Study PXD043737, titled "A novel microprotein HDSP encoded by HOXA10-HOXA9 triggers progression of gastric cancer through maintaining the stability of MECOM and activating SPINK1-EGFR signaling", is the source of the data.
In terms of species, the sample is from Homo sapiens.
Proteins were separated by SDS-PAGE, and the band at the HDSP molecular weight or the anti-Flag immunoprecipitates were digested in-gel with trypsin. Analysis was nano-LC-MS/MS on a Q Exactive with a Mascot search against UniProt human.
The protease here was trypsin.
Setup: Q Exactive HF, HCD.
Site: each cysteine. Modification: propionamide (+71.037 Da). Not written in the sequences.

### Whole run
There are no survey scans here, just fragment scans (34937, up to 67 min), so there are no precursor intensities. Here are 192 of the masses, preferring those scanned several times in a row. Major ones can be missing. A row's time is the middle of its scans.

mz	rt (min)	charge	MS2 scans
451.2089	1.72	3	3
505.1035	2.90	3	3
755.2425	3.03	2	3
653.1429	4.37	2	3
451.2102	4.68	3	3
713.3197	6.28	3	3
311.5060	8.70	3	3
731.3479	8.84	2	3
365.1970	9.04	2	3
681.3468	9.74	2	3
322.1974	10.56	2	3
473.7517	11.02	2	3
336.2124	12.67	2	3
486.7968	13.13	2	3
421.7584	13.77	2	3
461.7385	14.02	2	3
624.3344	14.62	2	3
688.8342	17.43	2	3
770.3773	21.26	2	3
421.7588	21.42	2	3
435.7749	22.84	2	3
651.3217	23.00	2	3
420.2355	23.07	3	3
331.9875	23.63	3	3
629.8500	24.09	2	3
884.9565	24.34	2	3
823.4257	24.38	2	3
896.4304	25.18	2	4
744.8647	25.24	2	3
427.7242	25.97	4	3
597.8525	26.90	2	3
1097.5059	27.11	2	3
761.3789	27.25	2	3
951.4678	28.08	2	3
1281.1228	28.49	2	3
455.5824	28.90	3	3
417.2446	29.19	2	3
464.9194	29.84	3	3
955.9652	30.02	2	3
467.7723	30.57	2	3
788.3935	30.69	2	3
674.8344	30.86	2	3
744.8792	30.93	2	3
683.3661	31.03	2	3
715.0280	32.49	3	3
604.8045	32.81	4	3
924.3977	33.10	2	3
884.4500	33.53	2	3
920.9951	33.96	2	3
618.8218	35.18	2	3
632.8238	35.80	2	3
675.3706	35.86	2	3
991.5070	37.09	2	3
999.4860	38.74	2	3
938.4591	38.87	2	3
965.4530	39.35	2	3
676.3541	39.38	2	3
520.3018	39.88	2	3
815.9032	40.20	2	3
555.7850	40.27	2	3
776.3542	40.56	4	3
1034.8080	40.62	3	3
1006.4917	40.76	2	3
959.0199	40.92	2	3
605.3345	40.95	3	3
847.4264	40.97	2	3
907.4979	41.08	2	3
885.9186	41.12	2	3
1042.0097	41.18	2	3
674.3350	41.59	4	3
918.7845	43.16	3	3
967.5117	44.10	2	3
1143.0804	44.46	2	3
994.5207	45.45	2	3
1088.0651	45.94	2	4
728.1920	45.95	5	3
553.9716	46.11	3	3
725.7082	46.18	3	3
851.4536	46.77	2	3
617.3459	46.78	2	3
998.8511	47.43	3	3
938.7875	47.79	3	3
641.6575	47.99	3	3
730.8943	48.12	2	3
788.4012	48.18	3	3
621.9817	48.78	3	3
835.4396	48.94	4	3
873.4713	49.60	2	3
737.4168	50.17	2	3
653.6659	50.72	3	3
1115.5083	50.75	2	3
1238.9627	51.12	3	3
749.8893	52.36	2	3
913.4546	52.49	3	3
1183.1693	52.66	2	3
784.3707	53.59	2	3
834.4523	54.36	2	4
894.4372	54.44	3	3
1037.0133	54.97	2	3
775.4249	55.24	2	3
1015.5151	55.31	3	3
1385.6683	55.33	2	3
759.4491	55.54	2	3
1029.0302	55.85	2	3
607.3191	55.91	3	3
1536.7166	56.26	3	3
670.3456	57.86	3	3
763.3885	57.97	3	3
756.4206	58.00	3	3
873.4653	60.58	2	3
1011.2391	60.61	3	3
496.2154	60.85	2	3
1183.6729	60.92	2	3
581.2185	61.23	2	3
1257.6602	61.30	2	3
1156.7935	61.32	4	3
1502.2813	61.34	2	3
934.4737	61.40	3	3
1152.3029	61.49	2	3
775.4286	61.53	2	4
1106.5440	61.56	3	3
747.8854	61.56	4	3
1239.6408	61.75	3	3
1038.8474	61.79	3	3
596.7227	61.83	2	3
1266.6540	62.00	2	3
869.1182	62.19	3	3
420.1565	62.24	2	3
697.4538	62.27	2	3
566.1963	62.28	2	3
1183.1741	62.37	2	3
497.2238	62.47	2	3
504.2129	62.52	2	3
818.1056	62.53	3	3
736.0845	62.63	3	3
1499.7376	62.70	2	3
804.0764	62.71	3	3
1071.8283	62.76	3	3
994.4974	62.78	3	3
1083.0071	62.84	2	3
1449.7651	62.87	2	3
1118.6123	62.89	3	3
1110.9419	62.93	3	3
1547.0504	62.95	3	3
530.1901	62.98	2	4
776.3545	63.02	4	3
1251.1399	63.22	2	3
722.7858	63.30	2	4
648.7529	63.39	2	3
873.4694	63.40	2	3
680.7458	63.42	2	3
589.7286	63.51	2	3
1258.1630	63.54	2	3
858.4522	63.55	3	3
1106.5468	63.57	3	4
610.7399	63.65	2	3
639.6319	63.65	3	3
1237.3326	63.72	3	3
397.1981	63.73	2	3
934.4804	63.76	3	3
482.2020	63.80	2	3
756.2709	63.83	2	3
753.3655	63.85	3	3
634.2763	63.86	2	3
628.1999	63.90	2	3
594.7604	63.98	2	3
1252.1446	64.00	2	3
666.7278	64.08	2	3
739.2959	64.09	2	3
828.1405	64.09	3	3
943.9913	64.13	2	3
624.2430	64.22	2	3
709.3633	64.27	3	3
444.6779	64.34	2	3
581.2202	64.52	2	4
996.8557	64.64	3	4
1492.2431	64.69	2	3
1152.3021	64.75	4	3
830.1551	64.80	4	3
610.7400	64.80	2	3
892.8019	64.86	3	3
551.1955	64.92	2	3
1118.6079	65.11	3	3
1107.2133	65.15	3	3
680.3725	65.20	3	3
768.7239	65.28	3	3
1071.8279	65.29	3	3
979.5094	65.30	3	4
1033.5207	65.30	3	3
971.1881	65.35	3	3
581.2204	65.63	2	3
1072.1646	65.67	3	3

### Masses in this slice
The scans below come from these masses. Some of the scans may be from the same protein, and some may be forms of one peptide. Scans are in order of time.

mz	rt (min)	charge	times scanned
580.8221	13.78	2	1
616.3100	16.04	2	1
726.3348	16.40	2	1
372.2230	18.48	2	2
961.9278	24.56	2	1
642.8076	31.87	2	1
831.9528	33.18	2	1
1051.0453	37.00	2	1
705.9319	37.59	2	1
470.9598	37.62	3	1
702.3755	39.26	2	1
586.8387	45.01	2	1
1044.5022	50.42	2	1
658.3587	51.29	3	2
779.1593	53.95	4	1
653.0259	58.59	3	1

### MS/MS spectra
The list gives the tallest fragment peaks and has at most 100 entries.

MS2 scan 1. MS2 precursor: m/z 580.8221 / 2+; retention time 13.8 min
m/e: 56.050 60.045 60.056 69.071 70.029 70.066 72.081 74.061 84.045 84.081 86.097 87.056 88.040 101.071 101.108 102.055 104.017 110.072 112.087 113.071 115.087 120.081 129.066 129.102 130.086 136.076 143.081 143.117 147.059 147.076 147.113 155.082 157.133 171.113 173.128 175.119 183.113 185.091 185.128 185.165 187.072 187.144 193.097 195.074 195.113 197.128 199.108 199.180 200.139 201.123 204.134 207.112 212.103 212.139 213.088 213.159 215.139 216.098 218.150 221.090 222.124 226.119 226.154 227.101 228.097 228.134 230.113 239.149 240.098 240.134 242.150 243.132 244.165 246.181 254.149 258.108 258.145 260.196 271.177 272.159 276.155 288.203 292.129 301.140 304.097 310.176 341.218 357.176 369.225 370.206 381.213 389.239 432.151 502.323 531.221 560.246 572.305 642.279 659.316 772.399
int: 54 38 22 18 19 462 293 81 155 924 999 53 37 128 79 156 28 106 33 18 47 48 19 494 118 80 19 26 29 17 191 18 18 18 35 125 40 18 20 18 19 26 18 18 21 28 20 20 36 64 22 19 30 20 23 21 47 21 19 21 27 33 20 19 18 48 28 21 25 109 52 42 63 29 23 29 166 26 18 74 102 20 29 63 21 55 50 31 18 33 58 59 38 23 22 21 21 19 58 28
Matches: {"KCEQVLIEK": 0.99}
Fragment assignments: 86.10 imm. L/I; 84.08 imm. K-17; 129.10 y1-18; 72.08 imm. V; 147.11 y1; 258.15 y2-18; 102.06 imm. E; 84.05 imm. E-18; 101.07 imm. Q; 130.09 y1-17; 276.16 y2; 101.11 a1; 389.24 y3; 659.32 b5; 341.22 int. QVL; 432.15 int. CEQ; 357.18 int. EQV; 772.40 b6; 502.32 y4; 531.22 int. CEQV; 560.25 b4; 572.31 parent-17^2

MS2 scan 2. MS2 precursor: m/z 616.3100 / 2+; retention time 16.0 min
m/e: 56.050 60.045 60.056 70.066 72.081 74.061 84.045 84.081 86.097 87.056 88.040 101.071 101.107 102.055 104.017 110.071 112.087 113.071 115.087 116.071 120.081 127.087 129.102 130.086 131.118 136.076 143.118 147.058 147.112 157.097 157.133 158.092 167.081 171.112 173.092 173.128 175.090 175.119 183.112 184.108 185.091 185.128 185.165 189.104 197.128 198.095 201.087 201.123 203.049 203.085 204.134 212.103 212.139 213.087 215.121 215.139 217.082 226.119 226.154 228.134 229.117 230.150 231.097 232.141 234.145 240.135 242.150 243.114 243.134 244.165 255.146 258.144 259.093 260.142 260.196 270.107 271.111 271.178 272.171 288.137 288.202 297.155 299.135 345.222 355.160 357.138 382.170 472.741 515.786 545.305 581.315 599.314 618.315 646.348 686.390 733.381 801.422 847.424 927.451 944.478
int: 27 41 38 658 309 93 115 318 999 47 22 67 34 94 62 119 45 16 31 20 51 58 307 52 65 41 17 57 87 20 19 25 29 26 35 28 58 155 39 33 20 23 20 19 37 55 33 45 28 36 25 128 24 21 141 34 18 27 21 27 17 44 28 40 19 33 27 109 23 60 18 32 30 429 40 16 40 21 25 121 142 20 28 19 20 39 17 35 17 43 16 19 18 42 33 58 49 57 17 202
Matches: {"LCPNSTGAEIR": 0.99}
Fragment assignments: 86.10 imm. L/I; 70.07 imm. P; 260.14 a2; 944.48 y9; 175.12 y1; 288.20 y2; 212.10 int. PN; 288.14 b2; 84.05 imm. E-18; 102.06 imm. E; 74.06 imm. T; 733.38 y7; 847.42 y8; 87.06 imm. N; 112.09 imm. R-17; 545.31 y5; 646.35 y6; 60.05 imm. S; 472.74 y9^2; 173.09 int. AE-28; 215.14 int. EI-28; 201.09 int. AE; 184.11 int. PN-28; 299.14 int. PNS; 158.09 y1-17; 243.13 int. EI; 271.18 y2-17; 927.45 y9-17

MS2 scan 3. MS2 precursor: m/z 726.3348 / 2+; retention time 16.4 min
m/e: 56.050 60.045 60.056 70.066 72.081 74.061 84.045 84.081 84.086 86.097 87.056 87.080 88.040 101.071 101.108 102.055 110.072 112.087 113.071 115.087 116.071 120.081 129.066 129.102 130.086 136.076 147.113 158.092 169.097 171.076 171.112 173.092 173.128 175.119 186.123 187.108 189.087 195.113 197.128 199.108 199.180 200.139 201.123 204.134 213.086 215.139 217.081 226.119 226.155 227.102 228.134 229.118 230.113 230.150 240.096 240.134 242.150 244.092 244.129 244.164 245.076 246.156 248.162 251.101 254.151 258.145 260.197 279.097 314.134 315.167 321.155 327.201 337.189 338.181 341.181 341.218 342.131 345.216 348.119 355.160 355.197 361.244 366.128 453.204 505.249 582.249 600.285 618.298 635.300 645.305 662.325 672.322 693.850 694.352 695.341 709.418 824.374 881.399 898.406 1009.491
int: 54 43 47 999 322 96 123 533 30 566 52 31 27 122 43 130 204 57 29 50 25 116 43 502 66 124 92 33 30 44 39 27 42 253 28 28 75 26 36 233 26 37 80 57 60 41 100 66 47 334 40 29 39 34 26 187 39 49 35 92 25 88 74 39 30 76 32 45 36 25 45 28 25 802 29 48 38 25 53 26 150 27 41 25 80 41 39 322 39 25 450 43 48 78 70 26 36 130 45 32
Matches: {"TDPEKGEIEDYR": 0.99}
Fragment assignments: 70.07 imm. P; 338.18 y2; 86.10 imm. L/I; 84.08 imm. K-17; 618.30 y10^2; 175.12 y1; 355.20 int. PEK; 102.06 imm. E; 881.40 y7; 136.08 imm. Y; 84.05 imm. E-18; 217.08 b2; 74.06 a1; 505.25 y8^2; 189.09 a2; 695.34 y5; 112.09 imm. R-17; 321.16 y2-17; 101.11 imm. K; 582.25 y4; 342.13 int. DPE; 824.37 y6; 314.13 b3; 158.09 y1-17; 1009.49 y8; 88.04 imm. D; 337.19 int. PEK-18; 453.20 y3; 315.17 int. EKG

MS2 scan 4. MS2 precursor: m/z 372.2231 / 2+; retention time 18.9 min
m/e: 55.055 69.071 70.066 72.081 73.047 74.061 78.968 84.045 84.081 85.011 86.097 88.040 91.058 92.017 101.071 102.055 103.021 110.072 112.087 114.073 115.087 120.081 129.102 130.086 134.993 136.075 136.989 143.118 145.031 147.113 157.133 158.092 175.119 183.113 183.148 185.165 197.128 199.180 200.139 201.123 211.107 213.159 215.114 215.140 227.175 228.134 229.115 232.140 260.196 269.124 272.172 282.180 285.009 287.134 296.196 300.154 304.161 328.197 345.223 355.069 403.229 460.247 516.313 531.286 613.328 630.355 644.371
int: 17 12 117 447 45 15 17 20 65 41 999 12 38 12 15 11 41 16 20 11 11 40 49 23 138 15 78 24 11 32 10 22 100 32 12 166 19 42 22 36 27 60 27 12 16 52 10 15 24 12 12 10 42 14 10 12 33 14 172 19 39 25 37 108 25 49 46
Matches: {"VLADLGR": 0.95}
Fragment assignments: 86.10 imm. L/I; 72.08 imm. V; 345.22 y3; 185.17 a2; 531.29 y5; 175.12 y1; 213.16 b2; 644.37 y6; 201.12 int. DL-28; 215.11 y2-17; 460.25 y4; 158.09 y1-17; 112.09 imm. R-17; 232.14 y2; 328.20 y3-17; 88.04 imm. D; 300.15 int. LAD; 229.12 int. DL

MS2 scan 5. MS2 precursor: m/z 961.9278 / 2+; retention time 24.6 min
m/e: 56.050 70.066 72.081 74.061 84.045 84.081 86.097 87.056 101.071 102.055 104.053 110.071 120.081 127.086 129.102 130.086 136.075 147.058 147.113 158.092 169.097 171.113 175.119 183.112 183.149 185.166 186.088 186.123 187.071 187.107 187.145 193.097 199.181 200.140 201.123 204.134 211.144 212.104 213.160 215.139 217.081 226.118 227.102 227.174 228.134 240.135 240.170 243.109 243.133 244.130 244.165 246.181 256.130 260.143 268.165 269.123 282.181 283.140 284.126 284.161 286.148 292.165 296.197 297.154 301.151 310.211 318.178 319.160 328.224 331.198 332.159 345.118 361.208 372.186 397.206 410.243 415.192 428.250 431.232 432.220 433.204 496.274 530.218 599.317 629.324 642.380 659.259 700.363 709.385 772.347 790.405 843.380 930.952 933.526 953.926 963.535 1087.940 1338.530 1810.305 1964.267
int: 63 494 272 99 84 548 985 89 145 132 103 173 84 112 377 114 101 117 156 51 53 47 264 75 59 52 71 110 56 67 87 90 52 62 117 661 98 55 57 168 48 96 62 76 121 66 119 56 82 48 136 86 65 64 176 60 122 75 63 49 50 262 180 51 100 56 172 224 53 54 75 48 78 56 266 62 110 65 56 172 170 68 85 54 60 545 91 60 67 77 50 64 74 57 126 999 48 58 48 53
Matches: {"EREDEIATMECINNGK": 0.99}
Fragment assignments: 86.10 imm. L/I; 204.13 y2; 84.08 imm. K-17; 129.10 y1-18; 318.18 y3; 432.22 y4; 147.11 y1; 102.06 a1; 130.09 y1-17; 186.12 y2-18; 415.19 b3; 104.05 imm. M; 301.15 y3-17; 74.06 imm. T; 659.26 b5; 87.06 imm. N; 530.22 b4; 84.05 imm. E-18; 772.35 b6; 187.11 y2-17; 843.38 b7; 269.12 b2-17; 286.15 b2

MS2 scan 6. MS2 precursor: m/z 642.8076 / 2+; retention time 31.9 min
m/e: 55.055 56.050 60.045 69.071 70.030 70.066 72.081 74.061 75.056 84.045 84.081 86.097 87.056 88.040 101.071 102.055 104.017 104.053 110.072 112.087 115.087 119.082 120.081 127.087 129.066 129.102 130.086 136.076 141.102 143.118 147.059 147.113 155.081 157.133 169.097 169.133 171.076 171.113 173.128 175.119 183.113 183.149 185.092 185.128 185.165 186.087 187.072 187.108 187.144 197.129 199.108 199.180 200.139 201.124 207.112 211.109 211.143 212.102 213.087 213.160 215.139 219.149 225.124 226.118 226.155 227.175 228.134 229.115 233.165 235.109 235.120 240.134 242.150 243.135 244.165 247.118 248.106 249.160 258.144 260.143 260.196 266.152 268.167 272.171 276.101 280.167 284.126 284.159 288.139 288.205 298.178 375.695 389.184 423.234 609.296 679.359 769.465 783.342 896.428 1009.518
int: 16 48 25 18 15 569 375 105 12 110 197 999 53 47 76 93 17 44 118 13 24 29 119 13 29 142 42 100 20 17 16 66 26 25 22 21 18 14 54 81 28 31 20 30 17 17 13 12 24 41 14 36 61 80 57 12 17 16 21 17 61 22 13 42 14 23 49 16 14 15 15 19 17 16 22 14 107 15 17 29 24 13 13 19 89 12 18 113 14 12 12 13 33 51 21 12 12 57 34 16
Matches: {"TCLICADTFR": 0.99}
Fragment assignments: 86.10 imm. L/I; 120.08 imm. F; 248.11 a2; 74.06 a1; 276.10 b2; 175.12 y1; 783.34 y6; 423.23 y3; 88.04 imm. D; 896.43 y7; 389.18 b3; 609.30 y5; 1009.52 y8; 112.09 imm. R-17

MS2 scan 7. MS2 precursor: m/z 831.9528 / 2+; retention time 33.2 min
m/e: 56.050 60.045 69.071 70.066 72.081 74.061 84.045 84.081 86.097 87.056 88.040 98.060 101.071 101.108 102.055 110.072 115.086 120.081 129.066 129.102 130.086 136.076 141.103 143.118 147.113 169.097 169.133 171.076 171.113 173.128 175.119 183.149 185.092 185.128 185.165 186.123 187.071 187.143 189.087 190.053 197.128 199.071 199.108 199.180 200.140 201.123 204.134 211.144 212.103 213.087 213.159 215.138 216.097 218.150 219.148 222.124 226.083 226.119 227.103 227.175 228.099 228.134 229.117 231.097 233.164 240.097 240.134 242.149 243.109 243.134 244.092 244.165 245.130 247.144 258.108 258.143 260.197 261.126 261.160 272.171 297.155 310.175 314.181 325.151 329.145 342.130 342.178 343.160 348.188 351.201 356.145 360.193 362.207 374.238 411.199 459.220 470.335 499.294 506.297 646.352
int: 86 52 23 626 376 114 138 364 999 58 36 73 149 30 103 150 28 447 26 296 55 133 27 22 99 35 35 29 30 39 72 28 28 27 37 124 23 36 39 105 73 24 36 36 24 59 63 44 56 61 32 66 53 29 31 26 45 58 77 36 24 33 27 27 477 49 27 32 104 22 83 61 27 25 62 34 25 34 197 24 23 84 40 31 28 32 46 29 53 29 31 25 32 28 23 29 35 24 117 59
Matches: {"GKQNVIMFVGLQGSGK": 0.90}
Fragment assignments: 86.10 imm. L/I; 120.08 imm. F; 72.08 imm. V; 84.08 imm. K-17; 129.10 y1-18; 101.07 imm. Q; 84.05 imm. Q-17; 186.12 b2; 147.11 y1; 204.13 y2; 646.35 y7; 87.06 imm. N; 130.09 y1-17; 348.19 y4; 60.05 imm. S; 342.18 int. QNV; 314.18 b3; 169.10 b2-17; 101.11 imm. K; 459.22 y5-17; 297.16 b3-17; 411.20 b4-17

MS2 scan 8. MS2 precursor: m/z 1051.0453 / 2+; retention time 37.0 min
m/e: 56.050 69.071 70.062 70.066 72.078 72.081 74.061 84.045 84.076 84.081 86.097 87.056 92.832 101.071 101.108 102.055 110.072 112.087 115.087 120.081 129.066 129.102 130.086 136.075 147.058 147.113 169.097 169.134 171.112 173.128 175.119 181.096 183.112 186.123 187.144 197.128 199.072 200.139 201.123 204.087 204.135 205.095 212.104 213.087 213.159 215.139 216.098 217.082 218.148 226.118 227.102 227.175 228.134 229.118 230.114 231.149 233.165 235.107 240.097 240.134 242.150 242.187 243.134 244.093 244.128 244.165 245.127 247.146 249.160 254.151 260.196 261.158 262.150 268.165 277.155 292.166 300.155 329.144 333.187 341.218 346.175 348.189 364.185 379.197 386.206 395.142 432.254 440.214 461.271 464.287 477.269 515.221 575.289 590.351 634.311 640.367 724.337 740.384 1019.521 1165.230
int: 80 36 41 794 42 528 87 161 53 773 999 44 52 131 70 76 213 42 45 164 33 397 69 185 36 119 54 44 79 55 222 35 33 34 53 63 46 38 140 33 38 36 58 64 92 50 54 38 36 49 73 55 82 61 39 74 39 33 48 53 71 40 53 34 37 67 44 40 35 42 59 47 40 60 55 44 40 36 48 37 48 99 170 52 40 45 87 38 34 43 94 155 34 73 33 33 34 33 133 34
Matches: {"KYSIFTEKDEILSDVASR": 0.90}
Fragment assignments: 86.10 imm. L/I; 84.08 imm. K-17; 72.08 imm. V; 175.12 y1; 136.08 imm. Y; 364.19 int. YSI; 120.08 imm. F; 84.05 imm. E-18; 348.19 int. SIF; 432.25 y4; 74.06 imm. T; 102.06 imm. E; 101.11 a1; 379.20 b3; 346.18 int. YSI-18; 333.19 y3; 292.17 b2; 245.13 y2-17; 112.09 imm. R-17; 262.15 y2; 634.31 y6; 740.38 b6

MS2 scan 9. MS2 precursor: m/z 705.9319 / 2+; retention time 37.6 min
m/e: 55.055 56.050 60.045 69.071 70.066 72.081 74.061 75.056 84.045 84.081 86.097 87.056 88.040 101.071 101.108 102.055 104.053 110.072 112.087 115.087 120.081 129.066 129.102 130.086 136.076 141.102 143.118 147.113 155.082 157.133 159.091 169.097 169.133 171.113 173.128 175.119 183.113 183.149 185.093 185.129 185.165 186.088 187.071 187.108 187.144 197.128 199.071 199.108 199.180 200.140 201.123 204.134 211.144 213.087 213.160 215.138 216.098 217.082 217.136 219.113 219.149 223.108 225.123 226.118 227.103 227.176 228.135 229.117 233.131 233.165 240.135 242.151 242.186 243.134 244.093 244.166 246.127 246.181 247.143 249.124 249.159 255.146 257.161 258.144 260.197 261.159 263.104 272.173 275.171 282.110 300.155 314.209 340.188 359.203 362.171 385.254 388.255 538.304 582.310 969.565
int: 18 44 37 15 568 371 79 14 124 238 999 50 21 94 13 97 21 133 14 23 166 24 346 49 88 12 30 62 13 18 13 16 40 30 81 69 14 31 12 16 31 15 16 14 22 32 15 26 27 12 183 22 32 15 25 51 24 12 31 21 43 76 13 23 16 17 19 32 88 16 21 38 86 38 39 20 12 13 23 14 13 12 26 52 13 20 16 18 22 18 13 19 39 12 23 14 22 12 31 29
Matches: {"SLLKPLELELQK": 0.98}
Fragment assignments: 86.10 imm. L/I; 70.07 imm. P; 129.10 y1-18; 84.08 imm. K-17; 201.12 b2; 84.05 imm. E-18; 102.06 imm. E; 101.07 imm. Q; 173.13 a2; 147.11 y1; 258.14 y2-17; 130.09 y1-17; 340.19 int. PLE; 60.05 a1; 582.31 int. PLELE; 969.57 y8; 257.16 y2-18; 388.26 y3; 275.17 y2; 314.21 b3; 183.11 b2-18; 101.11 imm. K

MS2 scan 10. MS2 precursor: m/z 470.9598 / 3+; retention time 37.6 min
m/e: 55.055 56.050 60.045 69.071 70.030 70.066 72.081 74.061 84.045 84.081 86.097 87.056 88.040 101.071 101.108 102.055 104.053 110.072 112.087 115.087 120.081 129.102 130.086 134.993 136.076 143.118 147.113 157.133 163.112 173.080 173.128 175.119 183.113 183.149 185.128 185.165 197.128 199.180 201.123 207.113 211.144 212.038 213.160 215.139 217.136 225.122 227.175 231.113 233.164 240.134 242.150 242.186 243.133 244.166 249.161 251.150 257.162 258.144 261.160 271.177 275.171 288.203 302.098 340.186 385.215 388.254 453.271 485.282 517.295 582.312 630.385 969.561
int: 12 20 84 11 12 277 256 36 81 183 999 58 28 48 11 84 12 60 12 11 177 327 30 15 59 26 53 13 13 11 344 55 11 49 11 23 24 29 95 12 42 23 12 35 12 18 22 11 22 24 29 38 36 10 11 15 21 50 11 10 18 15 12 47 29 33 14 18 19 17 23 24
Same neutral mass as scan 9, in a different charge state and at about the same time. Shared peaks include that scan's b2, y1, y2, y3 and y8.
Matches: {"SLLKPLELELQK": 0.99}
Fragment assignments: 86.10 imm. L/I; 173.13 a2; 129.10 y1-18; 70.07 imm. P; 84.08 imm. K-17; 201.12 b2; 60.05 a1; 102.06 imm. E; 84.05 imm. E-18; 147.11 y1; 258.14 y2-17; 183.15 int. PL-28; 101.07 imm. Q; 340.19 int. PLE; 211.14 int. PL; 242.19 int. LK; 243.13 int. LE; 74.06 y1^2; 215.14 int. LE-28; 388.25 y3; 130.09 y1-17; 242.15 int. LQ; 199.18 int. LL-28; 969.56 y8; 630.39 y5; 227.18 int. LL; 257.16 y2-18; 517.30 y4; 225.12 int. LE-18; 275.17 y2; 485.28 y8^2; 582.31 int. PLELE; 453.27 int. PLEL; 101.11 imm. K; 183.11 b2-18

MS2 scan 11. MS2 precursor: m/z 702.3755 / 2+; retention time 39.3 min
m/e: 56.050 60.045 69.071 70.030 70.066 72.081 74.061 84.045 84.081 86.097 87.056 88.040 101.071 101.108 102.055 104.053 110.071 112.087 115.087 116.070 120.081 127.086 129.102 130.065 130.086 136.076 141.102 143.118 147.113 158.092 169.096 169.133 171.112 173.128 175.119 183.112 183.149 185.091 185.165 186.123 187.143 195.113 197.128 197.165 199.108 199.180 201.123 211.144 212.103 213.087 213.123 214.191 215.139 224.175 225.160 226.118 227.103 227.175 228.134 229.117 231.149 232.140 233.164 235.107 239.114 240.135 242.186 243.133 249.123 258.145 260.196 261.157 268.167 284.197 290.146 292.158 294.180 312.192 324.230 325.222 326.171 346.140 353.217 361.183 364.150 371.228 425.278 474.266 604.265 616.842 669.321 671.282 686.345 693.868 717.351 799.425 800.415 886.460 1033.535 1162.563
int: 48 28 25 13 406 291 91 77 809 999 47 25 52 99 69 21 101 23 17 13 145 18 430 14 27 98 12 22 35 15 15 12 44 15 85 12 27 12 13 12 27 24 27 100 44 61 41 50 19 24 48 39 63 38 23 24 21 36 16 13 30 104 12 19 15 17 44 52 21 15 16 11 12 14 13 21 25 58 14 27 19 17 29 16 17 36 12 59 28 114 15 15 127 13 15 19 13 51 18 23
Matches: {"KIEFSLPDLEGR": 0.99}
Fragment assignments: 86.10 imm. L/I; 84.08 imm. K-17; 70.07 imm. P; 120.08 imm. F; 686.35 y6; 232.14 y2; 101.11 a1; 175.12 y1; 84.05 imm. E-18; 102.06 imm. E; 474.27 y4; 886.46 y8; 242.19 b2; 214.19 a2; 224.18 b2-18; 371.23 b3; 353.22 b3-18; 60.05 imm. S; 88.04 imm. D; 1162.56 y10; 112.09 imm. R-17; 225.16 b2-17; 799.43 y7; 326.17 int. LPD; 1033.54 y9; 346.14 int. EFS-18; 364.15 int. EFS; 361.18 y3; 669.32 y6-17; 158.09 y1-17; 693.87 parent-17^2

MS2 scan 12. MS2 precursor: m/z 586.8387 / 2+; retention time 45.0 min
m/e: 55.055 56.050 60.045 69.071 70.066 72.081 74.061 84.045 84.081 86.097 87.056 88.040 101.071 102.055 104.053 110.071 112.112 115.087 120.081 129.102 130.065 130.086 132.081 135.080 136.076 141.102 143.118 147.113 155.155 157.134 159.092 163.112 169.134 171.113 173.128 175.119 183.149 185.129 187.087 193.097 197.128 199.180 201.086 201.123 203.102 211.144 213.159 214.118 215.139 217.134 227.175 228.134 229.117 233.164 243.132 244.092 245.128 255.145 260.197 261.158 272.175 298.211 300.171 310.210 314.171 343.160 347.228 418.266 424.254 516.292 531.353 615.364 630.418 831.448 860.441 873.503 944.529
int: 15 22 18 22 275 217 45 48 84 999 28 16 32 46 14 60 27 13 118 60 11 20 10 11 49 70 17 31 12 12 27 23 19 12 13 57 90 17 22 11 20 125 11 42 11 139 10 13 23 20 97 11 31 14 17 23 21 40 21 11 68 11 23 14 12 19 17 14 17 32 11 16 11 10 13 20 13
Matches: {"LWNEVLASLK": 0.99}
Fragment assignments: 86.10 imm. L/I; 72.08 imm. V; 84.08 imm. K-17; 272.18 a2; 129.10 y1-18; 84.05 imm. E-18; 102.06 imm. E; 147.11 y1; 87.06 imm. N; 159.09 imm. W; 300.17 b2; 260.20 y2; 873.50 y8; 130.09 y1-17; 343.16 int. NEV; 60.05 imm. S; 347.23 y3; 418.27 y4; 630.42 y6; 531.35 y5

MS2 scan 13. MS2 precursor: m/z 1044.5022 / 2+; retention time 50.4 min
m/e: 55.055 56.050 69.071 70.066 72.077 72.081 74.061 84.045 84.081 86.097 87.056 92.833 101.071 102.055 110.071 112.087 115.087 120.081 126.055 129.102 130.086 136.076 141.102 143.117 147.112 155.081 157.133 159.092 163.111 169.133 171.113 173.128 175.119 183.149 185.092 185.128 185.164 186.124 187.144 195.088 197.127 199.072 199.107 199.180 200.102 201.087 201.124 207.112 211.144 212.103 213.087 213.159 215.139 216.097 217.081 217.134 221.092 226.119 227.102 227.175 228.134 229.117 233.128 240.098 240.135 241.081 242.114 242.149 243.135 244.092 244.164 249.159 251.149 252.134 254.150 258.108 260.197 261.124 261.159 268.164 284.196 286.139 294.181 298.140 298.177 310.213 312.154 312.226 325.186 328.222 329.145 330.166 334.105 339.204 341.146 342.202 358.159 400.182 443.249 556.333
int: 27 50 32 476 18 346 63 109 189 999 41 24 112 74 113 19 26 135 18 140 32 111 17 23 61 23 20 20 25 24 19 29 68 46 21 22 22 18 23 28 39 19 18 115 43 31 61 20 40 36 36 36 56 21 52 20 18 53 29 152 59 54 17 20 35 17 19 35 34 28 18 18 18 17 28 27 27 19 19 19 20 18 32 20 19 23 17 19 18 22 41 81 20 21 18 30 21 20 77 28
Matches: unknown

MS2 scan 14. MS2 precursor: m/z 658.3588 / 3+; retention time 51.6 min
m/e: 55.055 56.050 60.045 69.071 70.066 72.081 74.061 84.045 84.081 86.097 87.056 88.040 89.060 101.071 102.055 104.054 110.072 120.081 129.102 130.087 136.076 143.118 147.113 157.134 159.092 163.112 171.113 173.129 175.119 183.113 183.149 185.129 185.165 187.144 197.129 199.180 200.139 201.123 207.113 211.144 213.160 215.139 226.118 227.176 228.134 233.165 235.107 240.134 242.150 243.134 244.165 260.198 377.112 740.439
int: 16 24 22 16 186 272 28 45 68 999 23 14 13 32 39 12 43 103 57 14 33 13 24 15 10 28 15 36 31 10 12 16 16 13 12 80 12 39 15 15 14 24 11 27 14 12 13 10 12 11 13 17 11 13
Matches: {"LLGM[+15.9949]GDIEGLIDKVNELK": 0.60, "another sequence or form": 0.40}
Fragment assignments: 86.10 imm. L/I; 72.08 imm. V; 199.18 a2; 84.08 imm. K-17; 129.10 y1-18; 84.05 imm. E-18; 102.06 imm. E; 74.06 y1^2; 227.18 b2; 215.14 int. IE-28; 147.11 y1; 87.06 imm. N; 260.20 y2; 171.11 int. LG; 88.04 imm. D; 130.09 y1-17; 143.12 int. LG-28; 104.05 imm. M; 243.13 int. IE; 377.11 int. GM[+15.9949]GD

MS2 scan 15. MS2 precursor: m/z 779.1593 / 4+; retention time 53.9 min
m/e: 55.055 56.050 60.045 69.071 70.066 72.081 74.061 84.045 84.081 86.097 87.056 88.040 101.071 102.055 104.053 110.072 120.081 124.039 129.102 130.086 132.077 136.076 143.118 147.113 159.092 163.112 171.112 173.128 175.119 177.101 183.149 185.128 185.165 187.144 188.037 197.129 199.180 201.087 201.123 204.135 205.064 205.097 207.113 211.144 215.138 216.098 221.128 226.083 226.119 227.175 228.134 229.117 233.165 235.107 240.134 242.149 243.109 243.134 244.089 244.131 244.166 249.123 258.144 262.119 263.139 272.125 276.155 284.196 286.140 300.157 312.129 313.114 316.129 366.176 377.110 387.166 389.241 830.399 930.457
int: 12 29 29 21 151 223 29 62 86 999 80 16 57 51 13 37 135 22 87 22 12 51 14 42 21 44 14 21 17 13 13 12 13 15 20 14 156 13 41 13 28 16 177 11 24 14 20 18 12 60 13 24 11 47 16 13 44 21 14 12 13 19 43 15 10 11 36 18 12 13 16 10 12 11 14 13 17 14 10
Matches: {"LLGM[+15.9949]GDIEGLIDKVNELKLDDNEALIEK": 0.60, "another sequence or form": 0.40}
Fragment assignments: 86.10 imm. L/I; 72.08 imm. V; 199.18 a2; 129.10 y1-18; 84.08 imm. K-17; 87.06 imm. N; 84.05 imm. E-18; 227.18 b2; 102.06 imm. E; 258.14 y2-18; 147.11 y1; 201.12 int. DI-28; 276.16 y2; 74.06 y1^2; 205.06 int. GM[+15.9949]; 229.12 int. DI; 215.14 int. IE-28; 130.09 y1-17; 243.13 int. IE; 284.20 b3; 389.24 y3; 88.04 imm. D; 377.11 int. GM[+15.9949]GD; 143.12 int. LG-28; 171.11 int. LG; 300.16 int. IEG; 104.05 imm. M; 201.09 int. EA; 286.14 int. GDI; 244.13 int. DK; 185.13 int. AL

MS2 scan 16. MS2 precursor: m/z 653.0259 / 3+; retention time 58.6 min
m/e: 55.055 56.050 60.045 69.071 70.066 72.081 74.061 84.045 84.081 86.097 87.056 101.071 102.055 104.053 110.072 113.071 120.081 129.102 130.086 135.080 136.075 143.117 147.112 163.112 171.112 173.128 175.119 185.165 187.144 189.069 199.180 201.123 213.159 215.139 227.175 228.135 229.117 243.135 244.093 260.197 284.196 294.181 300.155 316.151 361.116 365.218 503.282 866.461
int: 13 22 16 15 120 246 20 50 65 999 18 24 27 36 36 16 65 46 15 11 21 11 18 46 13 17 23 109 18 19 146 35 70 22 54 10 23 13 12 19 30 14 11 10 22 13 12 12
Matches: {"LLGMGDIEGLIDKVNELK": 0.90}
Fragment assignments: 86.10 imm. L/I; 72.08 imm. V; 199.18 a2; 84.08 imm. K-17; 227.18 b2; 84.05 imm. E-18; 129.10 y1-18; 104.05 imm. M; 201.12 int. DI-28; 284.20 b3; 102.06 imm. E; 229.12 int. DI; 215.14 int. IE-28; 361.12 int. GMGD; 74.06 y1^2; 189.07 int. GM; 260.20 y2; 87.06 imm. N; 147.11 y1; 130.09 y1-17; 243.14 int. IE; 171.11 int. LG; 503.28 y4; 244.09 int. NE; 143.12 int. LG-28; 300.16 int. IEG

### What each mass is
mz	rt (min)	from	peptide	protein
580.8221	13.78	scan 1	KCEQVLIEK	CUL1
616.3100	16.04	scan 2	LCPNSTGAEIR	PSMC2
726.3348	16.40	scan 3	TDPEKGEIEDYR	PNPT1
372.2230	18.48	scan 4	VLADLGR	SRP54
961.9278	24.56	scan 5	EREDEIATMECINNGK	ALDH9A1
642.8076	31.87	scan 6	TCLICADTFR	SRP54
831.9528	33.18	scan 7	GKQNVIMFVGLQGSGK	SRP54
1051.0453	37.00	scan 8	KYSIFTEKDEILSDVASR	ATG4B
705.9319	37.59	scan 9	SLLKPLELELQK	GXYLT1
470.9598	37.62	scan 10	SLLKPLELELQK	GXYLT1
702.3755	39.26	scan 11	KIEFSLPDLEGR	PSMC2
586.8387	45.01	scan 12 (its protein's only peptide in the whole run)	LWNEVLASLK	UHRF1 (rests on one peptide)
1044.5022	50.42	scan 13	unassigned	-
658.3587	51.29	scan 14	LLGM[+15.9949]GDIEGLIDKVNELK (uncertain)	SRP54, if the peptide is right
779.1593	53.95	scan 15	LLGM[+15.9949]GDIEGLIDKVNELKLDDNEALIEK (uncertain)	SRP54, if the peptide is right
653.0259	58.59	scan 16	LLGMGDIEGLIDKVNELK	SRP54

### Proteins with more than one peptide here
- Scans 2 and 11: 2 peptides of 26S proteasome regulatory subunit 7 (PSMC2, P35998). These scans cover residues 340-351 and 376-386 of its 433 residues.
- Scans 4, 6, 7 and 16: 4 peptides of Signal recognition particle subunit SRP54 (SRP54, P61011). These scans cover residues 2-8, 99-114, 132-141 and 294-311 of its 504 residues. Scans 14 and 15 may belong here too.